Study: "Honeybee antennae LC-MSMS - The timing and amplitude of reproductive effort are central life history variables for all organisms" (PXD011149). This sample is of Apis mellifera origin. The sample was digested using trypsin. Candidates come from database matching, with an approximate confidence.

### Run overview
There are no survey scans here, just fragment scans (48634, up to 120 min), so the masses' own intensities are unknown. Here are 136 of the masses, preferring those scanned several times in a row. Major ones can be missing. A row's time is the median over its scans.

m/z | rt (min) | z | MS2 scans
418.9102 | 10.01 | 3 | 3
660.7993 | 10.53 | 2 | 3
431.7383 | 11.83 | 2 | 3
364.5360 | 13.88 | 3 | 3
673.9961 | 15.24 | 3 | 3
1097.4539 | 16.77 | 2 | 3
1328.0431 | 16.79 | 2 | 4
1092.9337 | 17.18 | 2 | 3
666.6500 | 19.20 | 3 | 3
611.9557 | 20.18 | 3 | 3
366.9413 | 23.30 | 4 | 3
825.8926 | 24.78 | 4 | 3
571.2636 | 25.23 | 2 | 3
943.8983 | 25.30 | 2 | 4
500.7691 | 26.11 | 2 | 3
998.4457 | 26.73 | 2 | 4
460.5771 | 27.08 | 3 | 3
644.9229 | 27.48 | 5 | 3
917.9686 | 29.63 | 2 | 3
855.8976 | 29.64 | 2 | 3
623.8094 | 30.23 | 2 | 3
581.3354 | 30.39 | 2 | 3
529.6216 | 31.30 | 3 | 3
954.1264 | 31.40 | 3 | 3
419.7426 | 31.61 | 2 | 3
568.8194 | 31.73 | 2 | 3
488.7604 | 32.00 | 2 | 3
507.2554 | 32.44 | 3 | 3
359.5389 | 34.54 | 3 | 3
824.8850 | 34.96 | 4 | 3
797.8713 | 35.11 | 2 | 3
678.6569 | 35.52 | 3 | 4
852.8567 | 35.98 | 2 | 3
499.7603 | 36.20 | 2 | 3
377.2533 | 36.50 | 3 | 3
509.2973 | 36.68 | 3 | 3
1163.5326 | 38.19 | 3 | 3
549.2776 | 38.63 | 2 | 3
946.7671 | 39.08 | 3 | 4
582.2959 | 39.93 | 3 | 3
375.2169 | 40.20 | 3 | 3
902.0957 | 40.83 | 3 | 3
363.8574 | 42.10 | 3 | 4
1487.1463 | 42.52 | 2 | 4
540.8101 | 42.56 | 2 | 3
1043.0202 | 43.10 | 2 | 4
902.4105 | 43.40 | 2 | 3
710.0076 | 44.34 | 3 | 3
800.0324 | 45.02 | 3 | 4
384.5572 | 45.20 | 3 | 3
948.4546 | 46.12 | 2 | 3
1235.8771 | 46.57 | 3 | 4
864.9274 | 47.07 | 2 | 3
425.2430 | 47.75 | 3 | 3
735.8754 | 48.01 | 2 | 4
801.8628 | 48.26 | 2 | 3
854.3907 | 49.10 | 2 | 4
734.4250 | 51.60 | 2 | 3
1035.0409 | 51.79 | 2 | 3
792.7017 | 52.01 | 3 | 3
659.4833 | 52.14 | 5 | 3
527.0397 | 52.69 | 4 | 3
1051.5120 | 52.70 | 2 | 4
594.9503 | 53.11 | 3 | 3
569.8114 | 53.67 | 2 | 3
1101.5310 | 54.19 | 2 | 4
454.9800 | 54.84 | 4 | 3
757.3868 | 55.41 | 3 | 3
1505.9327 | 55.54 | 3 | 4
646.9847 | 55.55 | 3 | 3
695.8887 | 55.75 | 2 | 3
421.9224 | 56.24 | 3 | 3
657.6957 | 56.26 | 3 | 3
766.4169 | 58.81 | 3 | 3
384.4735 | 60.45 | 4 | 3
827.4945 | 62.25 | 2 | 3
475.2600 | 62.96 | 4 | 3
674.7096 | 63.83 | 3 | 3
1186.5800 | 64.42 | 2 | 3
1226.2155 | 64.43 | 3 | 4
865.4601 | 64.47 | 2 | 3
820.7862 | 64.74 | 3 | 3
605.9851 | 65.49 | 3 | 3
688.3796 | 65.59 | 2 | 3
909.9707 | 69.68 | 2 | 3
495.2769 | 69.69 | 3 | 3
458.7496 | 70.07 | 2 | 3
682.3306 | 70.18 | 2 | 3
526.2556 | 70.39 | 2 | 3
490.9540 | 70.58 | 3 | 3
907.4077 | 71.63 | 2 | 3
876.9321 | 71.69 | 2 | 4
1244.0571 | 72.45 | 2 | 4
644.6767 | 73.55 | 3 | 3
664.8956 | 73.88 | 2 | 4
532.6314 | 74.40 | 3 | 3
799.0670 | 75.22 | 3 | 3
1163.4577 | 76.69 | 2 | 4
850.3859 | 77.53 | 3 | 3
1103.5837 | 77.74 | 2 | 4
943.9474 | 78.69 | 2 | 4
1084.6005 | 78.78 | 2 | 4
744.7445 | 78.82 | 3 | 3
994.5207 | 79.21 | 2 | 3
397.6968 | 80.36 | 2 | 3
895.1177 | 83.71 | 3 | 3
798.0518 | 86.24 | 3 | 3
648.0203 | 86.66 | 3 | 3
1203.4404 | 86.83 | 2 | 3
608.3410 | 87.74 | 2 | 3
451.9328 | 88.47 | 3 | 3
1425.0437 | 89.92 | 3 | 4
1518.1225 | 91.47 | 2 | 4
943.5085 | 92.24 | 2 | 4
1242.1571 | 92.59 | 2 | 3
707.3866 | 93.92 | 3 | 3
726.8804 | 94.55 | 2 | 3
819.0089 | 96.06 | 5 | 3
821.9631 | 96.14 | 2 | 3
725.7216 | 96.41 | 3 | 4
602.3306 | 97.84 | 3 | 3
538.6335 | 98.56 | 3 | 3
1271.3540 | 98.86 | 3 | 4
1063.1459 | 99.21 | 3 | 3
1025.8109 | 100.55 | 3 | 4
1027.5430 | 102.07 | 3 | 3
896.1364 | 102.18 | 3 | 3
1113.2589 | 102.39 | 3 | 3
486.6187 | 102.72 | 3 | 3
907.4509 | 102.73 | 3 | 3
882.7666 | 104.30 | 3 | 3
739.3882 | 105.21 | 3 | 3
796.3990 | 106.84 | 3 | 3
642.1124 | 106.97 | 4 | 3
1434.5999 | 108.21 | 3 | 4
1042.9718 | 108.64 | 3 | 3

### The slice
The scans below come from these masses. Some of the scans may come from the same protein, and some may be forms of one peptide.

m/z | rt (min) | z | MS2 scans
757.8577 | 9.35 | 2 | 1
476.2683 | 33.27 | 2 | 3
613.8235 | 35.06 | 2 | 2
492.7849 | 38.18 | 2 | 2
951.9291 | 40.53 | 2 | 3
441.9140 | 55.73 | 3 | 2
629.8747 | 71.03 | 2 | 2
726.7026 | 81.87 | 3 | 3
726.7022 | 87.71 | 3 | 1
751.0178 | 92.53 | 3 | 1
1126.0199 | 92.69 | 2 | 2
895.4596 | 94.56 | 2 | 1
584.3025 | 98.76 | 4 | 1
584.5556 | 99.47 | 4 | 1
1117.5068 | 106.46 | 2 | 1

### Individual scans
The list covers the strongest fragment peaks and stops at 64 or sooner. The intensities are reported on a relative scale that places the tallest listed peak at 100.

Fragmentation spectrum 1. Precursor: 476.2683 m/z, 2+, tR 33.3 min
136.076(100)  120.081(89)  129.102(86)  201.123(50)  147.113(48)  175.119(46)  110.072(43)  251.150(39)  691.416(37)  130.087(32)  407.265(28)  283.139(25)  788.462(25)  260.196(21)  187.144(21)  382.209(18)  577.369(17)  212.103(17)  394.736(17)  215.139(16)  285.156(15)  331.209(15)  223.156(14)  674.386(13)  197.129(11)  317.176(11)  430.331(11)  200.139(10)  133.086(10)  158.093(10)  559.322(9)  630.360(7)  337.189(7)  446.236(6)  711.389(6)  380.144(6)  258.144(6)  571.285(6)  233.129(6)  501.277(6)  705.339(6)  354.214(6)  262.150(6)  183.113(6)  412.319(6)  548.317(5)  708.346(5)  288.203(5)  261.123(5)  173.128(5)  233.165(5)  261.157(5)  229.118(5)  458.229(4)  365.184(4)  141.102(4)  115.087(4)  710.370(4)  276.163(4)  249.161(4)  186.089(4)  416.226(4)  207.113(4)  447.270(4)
Best match: YPNAVFLK
Reliability: near certain, 99%
Source protein: Thioredoxin-like protein 1 (LOC550734, A0A7M7TFK6)
Fragment ions:
* 120.08 = imm F
* 129.10 = y1-H2O
* 130.09 = y1-NH3
* 136.08 = imm Y
* 147.11 = y1
* 158.09 = internal NA-CO
* 186.09 = internal NA
* 212.10 = internal PN
* 233.13 = a2
* 233.17 = internal FL-CO
* 260.20 = y2
* 261.12 = b2
* 261.16 = internal FL
* 283.14 = internal PNA
* 285.16 = internal NAV
* 382.21 = internal PNAV
* 394.74 = y7²⁺
* 407.27 = y3
* 577.37 = y5
* 674.39 = y6-NH3
* 691.42 = y6
* 788.46 = y7

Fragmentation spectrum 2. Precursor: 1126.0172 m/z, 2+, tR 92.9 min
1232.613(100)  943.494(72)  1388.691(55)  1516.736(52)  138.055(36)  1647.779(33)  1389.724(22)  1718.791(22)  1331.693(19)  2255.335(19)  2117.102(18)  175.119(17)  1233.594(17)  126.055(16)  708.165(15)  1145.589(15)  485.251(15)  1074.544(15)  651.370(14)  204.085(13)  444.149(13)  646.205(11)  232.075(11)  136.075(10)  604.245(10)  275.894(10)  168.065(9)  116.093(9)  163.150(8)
Best match: C(+57.02)AETAAMQGVSAMPTFIFYR
Reliability: near certain, 99%
Source protein: Thioredoxin-like protein 1 (LOC550734, A0A7M7TFK6)
Fragment ions:
* 136.08 = imm Y
* 175.12 = y1
* 232.08 = b2
* 444.15 = b4-H2O
* 485.25 = y3
* 604.25 = b6
* 943.49 = y7
* 1074.54 = y8
* 1145.59 = y9
* 1232.61 = y10
* 1331.69 = y11
* 1388.69 = y12
* 1516.74 = y13
* 1647.78 = y14

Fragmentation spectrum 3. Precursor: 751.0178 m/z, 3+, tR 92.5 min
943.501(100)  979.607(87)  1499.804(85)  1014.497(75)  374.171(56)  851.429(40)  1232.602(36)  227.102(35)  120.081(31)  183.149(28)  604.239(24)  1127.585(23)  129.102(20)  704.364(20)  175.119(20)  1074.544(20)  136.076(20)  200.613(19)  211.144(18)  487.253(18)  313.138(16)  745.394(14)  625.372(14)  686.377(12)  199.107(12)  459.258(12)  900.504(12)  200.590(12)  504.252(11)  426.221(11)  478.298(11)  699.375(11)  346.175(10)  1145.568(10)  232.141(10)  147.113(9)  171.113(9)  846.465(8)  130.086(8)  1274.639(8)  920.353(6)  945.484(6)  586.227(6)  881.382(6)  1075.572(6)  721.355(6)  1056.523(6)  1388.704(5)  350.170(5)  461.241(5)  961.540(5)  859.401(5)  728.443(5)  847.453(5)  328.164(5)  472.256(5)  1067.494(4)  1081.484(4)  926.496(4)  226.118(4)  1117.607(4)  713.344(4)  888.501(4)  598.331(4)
The same neutral mass as scan 2, in a different charge state and at about the same time. Recurring here: scan 2's b6, y1, y7, y8, y9, y10 and y12.
Best match: C(+57.02)AETAAMQGVSAMPTFIFYR
Reliability: near certain, 99%
Source protein: Thioredoxin-like protein 1 (LOC550734, A0A7M7TFK6)
Fragment ions:
* 120.08 = imm F
* 136.08 = imm Y
* 175.12 = y1
* 328.16 = internal PTF-H2O
* 346.18 = internal PTF
* 459.26 = internal PTFI
* 472.26 = y7²⁺
* 586.23 = b6-H2O
* 598.33 = y4
* 604.24 = b6
* 745.39 = y5
* 846.47 = y6
* 920.35 = b9
* 943.50 = y7
* 1056.52 = y8-H2O
* 1074.54 = y8
* 1127.59 = y9-H2O
* 1145.57 = y9
* 1232.60 = y10
* 1388.70 = y12

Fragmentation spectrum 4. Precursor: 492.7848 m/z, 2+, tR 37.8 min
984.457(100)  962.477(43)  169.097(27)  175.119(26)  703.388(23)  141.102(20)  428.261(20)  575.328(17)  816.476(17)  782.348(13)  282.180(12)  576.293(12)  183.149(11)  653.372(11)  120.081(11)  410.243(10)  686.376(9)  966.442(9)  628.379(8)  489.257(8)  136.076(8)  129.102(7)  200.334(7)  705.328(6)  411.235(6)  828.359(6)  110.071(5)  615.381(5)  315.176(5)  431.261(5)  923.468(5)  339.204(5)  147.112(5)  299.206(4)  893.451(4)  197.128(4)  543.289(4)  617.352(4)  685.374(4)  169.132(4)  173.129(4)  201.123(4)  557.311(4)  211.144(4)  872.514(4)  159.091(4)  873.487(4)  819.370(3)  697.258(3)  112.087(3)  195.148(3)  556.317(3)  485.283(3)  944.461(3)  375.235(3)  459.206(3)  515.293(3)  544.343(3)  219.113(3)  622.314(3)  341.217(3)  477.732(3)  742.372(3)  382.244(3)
Best match: FALPAGVPGR
Reliability: very likely, 90%
Source protein: Uncharacterized protein LOC726065 (LOC726065, A0A7M7GXI2)
Fragment ions:
* 112.09 = imm R-NH3
* 120.08 = imm F
* 175.12 = y1
* 219.11 = b2
* 411.24 = b4-H2O
* 428.26 = y4
* 485.28 = y5
* 556.32 = y6
* 557.31 = b6
* 653.37 = y7

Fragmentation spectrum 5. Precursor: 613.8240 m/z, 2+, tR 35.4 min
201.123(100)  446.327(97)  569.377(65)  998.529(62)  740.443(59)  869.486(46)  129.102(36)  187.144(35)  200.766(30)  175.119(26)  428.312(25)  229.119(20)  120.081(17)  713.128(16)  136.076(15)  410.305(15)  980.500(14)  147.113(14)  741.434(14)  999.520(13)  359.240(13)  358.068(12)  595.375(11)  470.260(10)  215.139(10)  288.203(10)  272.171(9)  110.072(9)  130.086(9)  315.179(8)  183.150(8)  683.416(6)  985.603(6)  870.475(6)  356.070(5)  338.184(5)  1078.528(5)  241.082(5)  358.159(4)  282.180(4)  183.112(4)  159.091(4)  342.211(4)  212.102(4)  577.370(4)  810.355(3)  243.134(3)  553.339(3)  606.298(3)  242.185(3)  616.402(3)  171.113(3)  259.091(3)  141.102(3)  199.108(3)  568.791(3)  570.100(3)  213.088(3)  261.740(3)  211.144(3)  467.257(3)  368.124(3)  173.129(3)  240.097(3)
Best match: DIEEGNPIALR
Reliability: near certain, 99%
Source protein: Thioredoxin-like protein 1 (LOC550734, A0A7M7TFK6)
Fragment ions:
* 175.12 = y1
* 183.15 = internal PI-CO
* 201.12 = a2
* 211.14 = internal PI
* 212.10 = internal NP
* 215.14 = internal IE-CO
* 229.12 = b2
* 241.08 = internal EE-H2O
* 243.13 = internal IE
* 259.09 = internal EE
* 282.18 = internal PIA
* 288.20 = y2
* 342.21 = y6²⁺
* 358.16 = b3
* 359.24 = y3
* 569.38 = y5
* 683.42 = y6
* 740.44 = y7
* 869.49 = y8
* 998.53 = y9

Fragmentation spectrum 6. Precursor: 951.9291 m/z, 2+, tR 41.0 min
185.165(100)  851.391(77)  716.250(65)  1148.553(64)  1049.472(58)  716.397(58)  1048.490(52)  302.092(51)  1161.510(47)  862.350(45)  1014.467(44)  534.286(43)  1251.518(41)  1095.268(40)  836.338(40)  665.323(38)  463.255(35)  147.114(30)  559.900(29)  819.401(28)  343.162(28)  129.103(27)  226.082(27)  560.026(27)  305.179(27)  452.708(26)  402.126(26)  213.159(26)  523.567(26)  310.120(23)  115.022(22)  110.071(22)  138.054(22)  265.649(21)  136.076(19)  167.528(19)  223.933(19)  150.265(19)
Best match: VINDDGQFYGEMASAGTK
Reliability: near certain, 99%
Source protein: Thioredoxin-like protein 1 (LOC550734, A0A7M7TFK6)
Fragment ions:
* 129.10 = y1-H2O
* 136.08 = imm Y
* 147.11 = y1
* 185.17 = a2
* 213.16 = b2
* 305.18 = y3
* 343.16 = internal IND
* 402.13 = internal NDDG
* 463.26 = y5
* 534.29 = y6
* 665.32 = y7
* 851.39 = y9
* 1014.47 = y10
* 1161.51 = y11

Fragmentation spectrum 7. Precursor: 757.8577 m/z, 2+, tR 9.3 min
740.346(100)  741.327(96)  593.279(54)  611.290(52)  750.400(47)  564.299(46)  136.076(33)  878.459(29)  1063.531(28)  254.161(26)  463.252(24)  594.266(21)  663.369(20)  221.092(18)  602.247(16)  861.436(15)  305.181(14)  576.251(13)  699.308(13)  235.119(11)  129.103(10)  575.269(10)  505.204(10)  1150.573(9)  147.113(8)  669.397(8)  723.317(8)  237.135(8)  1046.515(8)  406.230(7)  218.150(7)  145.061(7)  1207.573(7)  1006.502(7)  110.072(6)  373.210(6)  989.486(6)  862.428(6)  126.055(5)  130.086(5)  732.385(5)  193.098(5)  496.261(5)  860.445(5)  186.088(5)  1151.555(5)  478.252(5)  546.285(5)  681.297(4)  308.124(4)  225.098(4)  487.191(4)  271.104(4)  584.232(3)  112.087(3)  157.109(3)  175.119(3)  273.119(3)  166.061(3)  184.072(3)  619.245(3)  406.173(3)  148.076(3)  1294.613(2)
Best match: YGSGSGQQSVTGTSAK
Reliability: near certain, 99%
Source protein: Stromal cell-derived factor 2-like protein 1 (LOC551844, A0A7M7R9S8)
Fragment ions:
* 129.10 = y1-H2O
* 130.09 = y1-NH3
* 136.08 = imm Y
* 145.06 = internal GS
* 147.11 = y1
* 186.09 = internal GQ
* 193.10 = a2
* 218.15 = y2
* 221.09 = b2
* 273.12 = internal SGQ
* 305.18 = y3
* 308.12 = b3
* 406.23 = y4
* 463.25 = y5
* 546.29 = y6-H2O
* 564.30 = y6
* 619.25 = b7-H2O
* 663.37 = y7
* 732.39 = y8-H2O
* 750.40 = y8
* 860.45 = y9-H2O
* 861.44 = y9-NH3
* 878.46 = y9
* 989.49 = y10-NH3
* 1046.52 = y11-NH3
* 1063.53 = y11
* 1150.57 = y12
* 1294.61 = y14

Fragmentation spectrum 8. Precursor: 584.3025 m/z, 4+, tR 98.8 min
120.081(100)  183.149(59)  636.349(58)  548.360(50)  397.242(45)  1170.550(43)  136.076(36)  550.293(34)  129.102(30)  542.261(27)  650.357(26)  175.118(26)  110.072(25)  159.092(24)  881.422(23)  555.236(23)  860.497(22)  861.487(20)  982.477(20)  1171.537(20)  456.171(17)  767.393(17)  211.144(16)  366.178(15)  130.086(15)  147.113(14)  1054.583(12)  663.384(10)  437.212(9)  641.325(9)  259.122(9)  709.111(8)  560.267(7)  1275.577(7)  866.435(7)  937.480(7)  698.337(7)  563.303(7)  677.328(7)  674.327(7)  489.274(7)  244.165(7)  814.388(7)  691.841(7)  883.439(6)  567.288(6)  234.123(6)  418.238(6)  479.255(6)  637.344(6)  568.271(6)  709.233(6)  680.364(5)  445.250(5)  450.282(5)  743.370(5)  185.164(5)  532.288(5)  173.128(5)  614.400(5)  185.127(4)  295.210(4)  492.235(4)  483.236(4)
Best match: IDHLAIFGSPISTTNMGEFKR
Reliability: near certain, 99%
Source protein: Thioredoxin-like protein 1 (LOC550734, A0A7M7TFK6)
Fragment ions:
* 110.07 = imm H
* 120.08 = imm F
* 175.12 = y1
* 366.18 = b3
* 437.21 = internal DHLA
* 450.28 = y3
* 479.26 = b4
* 483.24 = y8-NH3²⁺
* 532.29 = b5-H2O
* 542.26 = y9²⁺
* 550.29 = b5
* 636.35 = y5
* 663.38 = b6
* 767.39 = y6
* 881.42 = y7
* 982.48 = y8
* 1170.55 = y10

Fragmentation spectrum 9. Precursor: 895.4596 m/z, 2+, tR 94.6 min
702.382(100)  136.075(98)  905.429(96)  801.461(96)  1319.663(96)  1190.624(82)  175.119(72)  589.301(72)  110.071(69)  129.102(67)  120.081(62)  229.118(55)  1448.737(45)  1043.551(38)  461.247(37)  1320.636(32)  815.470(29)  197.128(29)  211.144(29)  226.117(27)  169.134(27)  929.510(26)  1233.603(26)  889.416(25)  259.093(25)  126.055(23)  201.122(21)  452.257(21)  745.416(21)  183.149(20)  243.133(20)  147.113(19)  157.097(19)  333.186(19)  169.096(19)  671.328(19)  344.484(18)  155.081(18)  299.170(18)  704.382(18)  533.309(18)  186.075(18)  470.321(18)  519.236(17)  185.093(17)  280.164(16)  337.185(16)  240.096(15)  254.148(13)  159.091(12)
Best match: LDIEEFNNLLQQASR
Reliability: near certain, 99%
Source protein: Calcyclin-binding protein (412708, A0A7M7RA22)
Fragment ions:
* 120.08 = imm F
* 175.12 = y1
* 201.12 = a2
* 229.12 = b2
* 243.13 = internal IE
* 259.09 = internal EE
* 333.19 = y3
* 461.25 = y4
* 589.30 = y5
* 702.38 = y6
* 815.47 = y7
* 929.51 = y8
* 1043.55 = y9
* 1190.62 = y10
* 1319.66 = y11

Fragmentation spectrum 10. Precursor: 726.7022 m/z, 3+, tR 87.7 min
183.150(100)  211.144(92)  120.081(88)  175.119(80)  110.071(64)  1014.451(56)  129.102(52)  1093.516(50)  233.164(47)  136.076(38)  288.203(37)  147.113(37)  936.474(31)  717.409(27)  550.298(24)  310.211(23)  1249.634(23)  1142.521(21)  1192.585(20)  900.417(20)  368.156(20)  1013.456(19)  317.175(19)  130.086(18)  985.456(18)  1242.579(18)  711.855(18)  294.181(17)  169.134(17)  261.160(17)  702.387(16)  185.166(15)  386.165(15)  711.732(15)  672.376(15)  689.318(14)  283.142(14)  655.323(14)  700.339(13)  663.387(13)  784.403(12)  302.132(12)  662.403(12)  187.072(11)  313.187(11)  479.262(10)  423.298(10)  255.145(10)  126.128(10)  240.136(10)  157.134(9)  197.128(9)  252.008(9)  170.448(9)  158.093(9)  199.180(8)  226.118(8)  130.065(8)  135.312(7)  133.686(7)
Relative to scan 8, the neutral mass is about 156.10 Da lighter. Recurring here: scan 8's b4, b5 and b6. Moved by the same mass: that scan's y3 to 294.18 (y2 here), y10 to 1014.45 (y9 here).
Best match: IDHLAIFGSPISTTNMGEFK
Reliability: very likely, 90%
Source protein: Thioredoxin-like protein 1 (LOC550734, A0A7M7TFK6)
Fragment ions:
* 110.07 = imm H
* 120.08 = imm F
* 129.10 = y1-H2O
* 130.09 = y1-NH3
* 147.11 = y1
* 240.14 = b4²⁺
* 294.18 = y2
* 479.26 = b4
* 550.30 = b5
* 663.39 = b6
* 784.40 = b15²⁺
* 1014.45 = y9

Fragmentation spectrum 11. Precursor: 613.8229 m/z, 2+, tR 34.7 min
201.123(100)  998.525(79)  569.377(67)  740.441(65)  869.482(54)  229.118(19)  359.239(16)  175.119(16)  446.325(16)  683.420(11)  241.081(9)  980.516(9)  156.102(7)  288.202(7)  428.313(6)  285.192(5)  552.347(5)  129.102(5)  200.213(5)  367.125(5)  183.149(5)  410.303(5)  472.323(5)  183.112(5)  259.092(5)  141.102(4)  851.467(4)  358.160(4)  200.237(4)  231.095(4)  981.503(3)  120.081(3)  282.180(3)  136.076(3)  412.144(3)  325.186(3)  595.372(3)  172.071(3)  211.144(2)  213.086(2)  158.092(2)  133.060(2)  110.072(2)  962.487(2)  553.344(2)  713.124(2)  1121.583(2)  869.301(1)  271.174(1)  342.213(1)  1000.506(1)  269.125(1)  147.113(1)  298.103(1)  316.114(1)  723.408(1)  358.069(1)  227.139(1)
The same precursor as scan 5. The peaks in common include that scan's y2, y3, y5, y6, y6²⁺, y7, y8 and y9.
Best match: DIEEGNPIALR
Reliability: near certain, 99%
Source protein: Thioredoxin-like protein 1 (LOC550734, A0A7M7TFK6)
Fragment ions:
* 158.09 = y1-NH3
* 172.07 = internal GN
* 175.12 = y1
* 183.15 = internal PI-CO
* 201.12 = a2
* 211.14 = internal PI
* 229.12 = b2
* 231.10 = internal EE-CO
* 241.08 = internal EE-H2O
* 259.09 = internal EE
* 269.13 = internal GNP
* 271.17 = y2-NH3
* 282.18 = internal PIA
* 285.19 = y5²⁺
* 288.20 = y2
* 298.10 = internal EEG-H2O
* 316.11 = internal EEG
* 325.19 = internal NPI
* 342.21 = y6²⁺
* 358.16 = b3
* 359.24 = y3
* 472.32 = y4
* 552.35 = y5-NH3
* 569.38 = y5
* 683.42 = y6
* 723.41 = y7-NH3
* 740.44 = y7
* 851.47 = y8-H2O
* 869.48 = y8
* 980.52 = y9-H2O
* 981.50 = y9-NH3
* 998.53 = y9

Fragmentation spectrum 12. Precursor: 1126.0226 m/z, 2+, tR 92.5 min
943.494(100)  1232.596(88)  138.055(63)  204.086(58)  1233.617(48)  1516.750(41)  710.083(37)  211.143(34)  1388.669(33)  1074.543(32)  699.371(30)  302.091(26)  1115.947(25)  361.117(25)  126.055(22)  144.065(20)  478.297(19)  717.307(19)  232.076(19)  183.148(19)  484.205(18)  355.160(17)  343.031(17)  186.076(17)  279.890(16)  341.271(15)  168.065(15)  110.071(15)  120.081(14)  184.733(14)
Same neutral mass as scan 3, at another charge and at about the same time. The peaks in common include that scan's y7, y8 and y10.
Best match: C(+57.02)AETAAMQGVSAMPTFIFYR
Reliability: very likely, 90%
Source protein: Thioredoxin-like protein 1 (LOC550734, A0A7M7TFK6)
Fragment ions:
* 120.08 = imm F
* 232.08 = b2
* 361.12 = b3
* 943.49 = y7
* 1074.54 = y8
* 1232.60 = y10
* 1388.67 = y12
* 1516.75 = y13

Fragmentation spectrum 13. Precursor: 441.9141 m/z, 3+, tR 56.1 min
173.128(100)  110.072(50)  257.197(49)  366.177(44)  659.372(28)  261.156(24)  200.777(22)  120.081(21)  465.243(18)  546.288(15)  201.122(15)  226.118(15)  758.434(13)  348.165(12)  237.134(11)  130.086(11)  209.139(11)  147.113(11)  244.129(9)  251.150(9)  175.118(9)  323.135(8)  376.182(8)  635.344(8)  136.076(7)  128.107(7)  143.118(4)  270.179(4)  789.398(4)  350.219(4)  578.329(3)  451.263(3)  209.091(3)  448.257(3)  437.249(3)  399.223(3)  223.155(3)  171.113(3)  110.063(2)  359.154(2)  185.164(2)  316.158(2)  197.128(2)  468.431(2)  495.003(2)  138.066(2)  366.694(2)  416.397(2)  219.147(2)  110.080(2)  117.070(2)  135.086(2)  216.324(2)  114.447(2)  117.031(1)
Best match: SLDLHVLGLDNK
Reliability: near certain, 99%
Source protein: Calcyclin-binding protein (412708, A0A7M7RA22)
Fragment ions:
* 110.07 = imm H
* 130.09 = y1-NH3
* 143.12 = internal LG-CO
* 147.11 = y1
* 171.11 = internal LG
* 173.13 = a2
* 201.12 = b2
* 209.14 = internal HV-CO
* 223.16 = internal LH-CO
* 237.13 = internal HV
* 244.13 = y2-NH3
* 251.15 = internal LH
* 261.16 = y2
* 270.18 = internal VLG
* 350.22 = internal LHV
* 359.15 = y3-NH3
* 366.18 = internal DLH
* 376.18 = y3
* 399.22 = internal LGLD
* 448.26 = y8²⁺
* 465.24 = internal DLHV
* 546.29 = y5
* 659.37 = y6
* 758.43 = y7

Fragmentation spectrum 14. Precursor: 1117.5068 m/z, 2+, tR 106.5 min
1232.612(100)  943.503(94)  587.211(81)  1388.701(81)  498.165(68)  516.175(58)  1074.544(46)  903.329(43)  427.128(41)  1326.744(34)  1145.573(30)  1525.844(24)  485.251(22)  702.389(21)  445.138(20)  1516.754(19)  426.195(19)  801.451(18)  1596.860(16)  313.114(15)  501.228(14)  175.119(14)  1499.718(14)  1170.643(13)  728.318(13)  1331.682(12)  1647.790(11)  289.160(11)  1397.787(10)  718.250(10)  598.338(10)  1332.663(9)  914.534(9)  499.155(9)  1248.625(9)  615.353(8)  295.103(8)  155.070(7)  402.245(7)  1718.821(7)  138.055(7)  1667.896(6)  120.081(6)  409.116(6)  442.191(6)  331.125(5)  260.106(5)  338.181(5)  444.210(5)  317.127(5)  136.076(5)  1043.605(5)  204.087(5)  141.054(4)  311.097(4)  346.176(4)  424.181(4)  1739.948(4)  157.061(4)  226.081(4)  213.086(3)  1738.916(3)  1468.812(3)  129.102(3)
Relative to scan 2, the neutral mass is about 17.02 Da lighter. Shared peaks include that scan's y7, y8, y9, y10, y11, y12, y13 and y14. Moved by the same mass: that scan's b6 to 587.21.
Best match: C(+39.99)AETAAMQGVSAMPTFIFYR
Reliability: likely, 70%
Lower-ranked matches: other, long shot, 30%
Source protein: Thioredoxin-like protein 1 (LOC550734, A0A7M7TFK6), if the peptide is right
Fragment ions:
* 120.08 = imm F
* 136.08 = imm Y
* 175.12 = y1
* 260.11 = internal MQ
* 317.13 = internal MQG
* 338.18 = y2
* 346.18 = internal PTF
* 427.13 = b4-H2O
* 445.14 = b4
* 485.25 = y3
* 498.17 = b5-H2O
* 516.18 = b5
* 587.21 = b6
* 598.34 = y4
* 718.25 = b7
* 903.33 = b9
* 943.50 = y7
* 1074.54 = y8
* 1145.57 = y9
* 1232.61 = y10
* 1331.68 = y11
* 1388.70 = y12
* 1499.72 = y13-NH3
* 1516.75 = y13
* 1647.79 = y14
* 1718.82 = y15

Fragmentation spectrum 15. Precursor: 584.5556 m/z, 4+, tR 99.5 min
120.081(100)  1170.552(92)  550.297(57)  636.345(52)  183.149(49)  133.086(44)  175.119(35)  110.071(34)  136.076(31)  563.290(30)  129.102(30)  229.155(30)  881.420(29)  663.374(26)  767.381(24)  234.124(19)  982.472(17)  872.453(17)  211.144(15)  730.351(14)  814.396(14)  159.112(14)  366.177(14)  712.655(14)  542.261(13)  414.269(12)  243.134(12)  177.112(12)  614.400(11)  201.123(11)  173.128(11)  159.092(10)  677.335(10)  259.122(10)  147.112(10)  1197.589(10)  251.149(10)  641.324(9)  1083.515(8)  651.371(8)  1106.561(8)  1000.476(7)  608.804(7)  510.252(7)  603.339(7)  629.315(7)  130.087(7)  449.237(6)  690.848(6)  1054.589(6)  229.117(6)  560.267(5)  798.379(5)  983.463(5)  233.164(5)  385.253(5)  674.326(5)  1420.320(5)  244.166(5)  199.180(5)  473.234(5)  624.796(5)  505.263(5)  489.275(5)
Best match: IDHLAIFGSPISTTNMGEFKR as its M+1 isotope
Reliability: near certain, 99%
Source protein: Thioredoxin-like protein 1 (LOC550734, A0A7M7TFK6)
Fragment ions:
* 110.07 = imm H
* 120.08 = imm F
* 175.12 = y1
* 183.15 = internal PI-CO
* 201.12 = a2
* 211.14 = internal PI
* 229.12 = b2
* 251.15 = internal HL
* 366.18 = b3
* 542.26 = y9²⁺
* 550.30 = b5
* 636.35 = y5
* 663.37 = b6
* 690.85 = y12²⁺
* 767.38 = y6
* 881.42 = y7
* 982.47 = y8
* 1083.52 = y9
* 1170.55 = y10

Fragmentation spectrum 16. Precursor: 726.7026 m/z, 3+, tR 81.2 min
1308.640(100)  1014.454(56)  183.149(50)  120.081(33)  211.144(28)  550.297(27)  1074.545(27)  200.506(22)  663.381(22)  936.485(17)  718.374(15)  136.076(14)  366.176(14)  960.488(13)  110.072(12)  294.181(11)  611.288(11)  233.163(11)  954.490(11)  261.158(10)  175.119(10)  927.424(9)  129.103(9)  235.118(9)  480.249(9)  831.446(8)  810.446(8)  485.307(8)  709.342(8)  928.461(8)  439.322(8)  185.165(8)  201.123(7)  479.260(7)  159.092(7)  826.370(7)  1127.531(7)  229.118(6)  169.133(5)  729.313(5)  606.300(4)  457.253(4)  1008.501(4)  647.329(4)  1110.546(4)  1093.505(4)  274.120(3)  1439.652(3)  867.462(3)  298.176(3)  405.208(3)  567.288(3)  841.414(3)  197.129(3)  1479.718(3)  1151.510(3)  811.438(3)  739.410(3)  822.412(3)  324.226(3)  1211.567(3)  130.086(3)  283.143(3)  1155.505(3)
The same precursor as scan 10, but 7 min earlier. The peaks in common include scan 10's b4, b5, b6, y2 and y9.
Best match: IDHLAIFGSPISTTNMGEFK
Reliability: near certain, 99%
Source protein: Thioredoxin-like protein 1 (LOC550734, A0A7M7TFK6)
Fragment ions:
* 110.07 = imm H
* 120.08 = imm F
* 129.10 = y1-H2O
* 130.09 = y1-NH3
* 183.15 = internal PI-CO
* 201.12 = a2
* 211.14 = internal PI
* 229.12 = b2
* 233.16 = internal IF-CO
* 261.16 = internal IF
* 294.18 = y2
* 298.18 = internal SPI
* 366.18 = b3
* 405.21 = y3-H2O
* 479.26 = b4
* 480.25 = y4
* 550.30 = b5
* 611.29 = y5
* 663.38 = b6
* 718.37 = b14-H2O²⁺
* 810.45 = b7
* 826.37 = y7
* 841.41 = b16-NH3²⁺
* 867.46 = b8
* 927.42 = y8
* 936.49 = b9-H2O
* 954.49 = b9
* 1014.45 = y9
* 1127.53 = y10

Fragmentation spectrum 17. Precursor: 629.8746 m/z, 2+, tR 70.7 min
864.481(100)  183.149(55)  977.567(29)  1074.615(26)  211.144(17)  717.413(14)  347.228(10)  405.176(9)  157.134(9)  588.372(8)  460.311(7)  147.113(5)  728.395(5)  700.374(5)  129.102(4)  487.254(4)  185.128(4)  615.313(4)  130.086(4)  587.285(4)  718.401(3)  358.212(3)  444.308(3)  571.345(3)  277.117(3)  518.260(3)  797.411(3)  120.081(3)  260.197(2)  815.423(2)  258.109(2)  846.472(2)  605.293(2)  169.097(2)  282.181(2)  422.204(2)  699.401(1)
Best match: IAPIFEQLSLK
Reliability: near certain, 99%
Source protein: Thioredoxin-like protein 1 (LOC550734, A0A7M7TFK6)
Fragment ions:
* 120.08 = imm F
* 129.10 = y1-H2O
* 130.09 = y1-NH3
* 147.11 = y1
* 157.13 = a2
* 169.10 = internal AP
* 183.15 = internal PI-CO
* 185.13 = b2
* 211.14 = internal PI
* 258.11 = internal EQ
* 260.20 = y2
* 277.12 = internal FE
* 282.18 = b3
* 347.23 = y3
* 358.21 = internal PIF
* 405.18 = internal FEQ
* 460.31 = y4
* 487.25 = internal PIFE
* 518.26 = internal IFEQ
* 571.35 = y5-NH3
* 588.37 = y5
* 615.31 = internal PIFEQ
* 699.40 = y6-H2O
* 717.41 = y6
* 728.40 = internal PIFEQL
* 846.47 = y7-H2O
* 864.48 = y7
* 977.57 = y8
* 1074.62 = y9

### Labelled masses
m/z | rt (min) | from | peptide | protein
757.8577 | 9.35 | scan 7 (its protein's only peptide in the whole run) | YGSGSGQQSVTGTSAK | Stromal cell-derived factor 2-like protein 1 (A0A7M7R9S8) (rests on one peptide)
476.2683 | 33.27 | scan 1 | YPNAVFLK | Thioredoxin-like protein 1 (A0A7M7TFK6)
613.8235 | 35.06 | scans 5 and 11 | DIEEGNPIALR | Thioredoxin-like protein 1 (A0A7M7TFK6)
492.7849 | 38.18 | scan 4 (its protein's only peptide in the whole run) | FALPAGVPGR | Uncharacterized protein LOC726065 (A0A7M7GXI2) (rests on one peptide)
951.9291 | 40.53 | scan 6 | VINDDGQFYGEMASAGTK | Thioredoxin-like protein 1 (A0A7M7TFK6)
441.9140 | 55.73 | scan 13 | SLDLHVLGLDNK | Calcyclin-binding protein (A0A7M7RA22)
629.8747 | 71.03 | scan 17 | IAPIFEQLSLK | Thioredoxin-like protein 1 (A0A7M7TFK6)
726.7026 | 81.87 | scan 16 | IDHLAIFGSPISTTNMGEFK | Thioredoxin-like protein 1 (A0A7M7TFK6)
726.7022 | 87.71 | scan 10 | IDHLAIFGSPISTTNMGEFK | Thioredoxin-like protein 1 (A0A7M7TFK6)
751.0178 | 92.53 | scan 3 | C(+57.02)AETAAMQGVSAMPTFIFYR | Thioredoxin-like protein 1 (A0A7M7TFK6)
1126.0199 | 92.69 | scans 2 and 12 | C(+57.02)AETAAMQGVSAMPTFIFYR | Thioredoxin-like protein 1 (A0A7M7TFK6)
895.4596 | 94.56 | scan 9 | LDIEEFNNLLQQASR | Calcyclin-binding protein (A0A7M7RA22)
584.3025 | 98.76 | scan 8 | IDHLAIFGSPISTTNMGEFKR | Thioredoxin-like protein 1 (A0A7M7TFK6)
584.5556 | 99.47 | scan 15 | IDHLAIFGSPISTTNMGEFKR as its M+1 isotope | Thioredoxin-like protein 1 (A0A7M7TFK6)
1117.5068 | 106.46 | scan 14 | C(+39.99)AETAAMQGVSAMPTFIFYR (uncertain) | Thioredoxin-like protein 1 (A0A7M7TFK6), if the peptide is right

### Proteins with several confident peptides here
- Scans 1, 2, 3, 5, 6, 8, 10, 11, 12, 15, 16 and 17: 7 peptides of Thioredoxin-like protein 1 (LOC550734, A0A7M7TFK6). These scans cover residues 6-23, 40-58, 64-83, 222-232 and 258-278 of its 287 residues. Scan 14 may belong here too.
- Scans 9 and 13: 2 peptides of Calcyclin-binding protein (412708, A0A7M7RA22). These scans cover residues 10-24 and 109-120 of its 228 residues.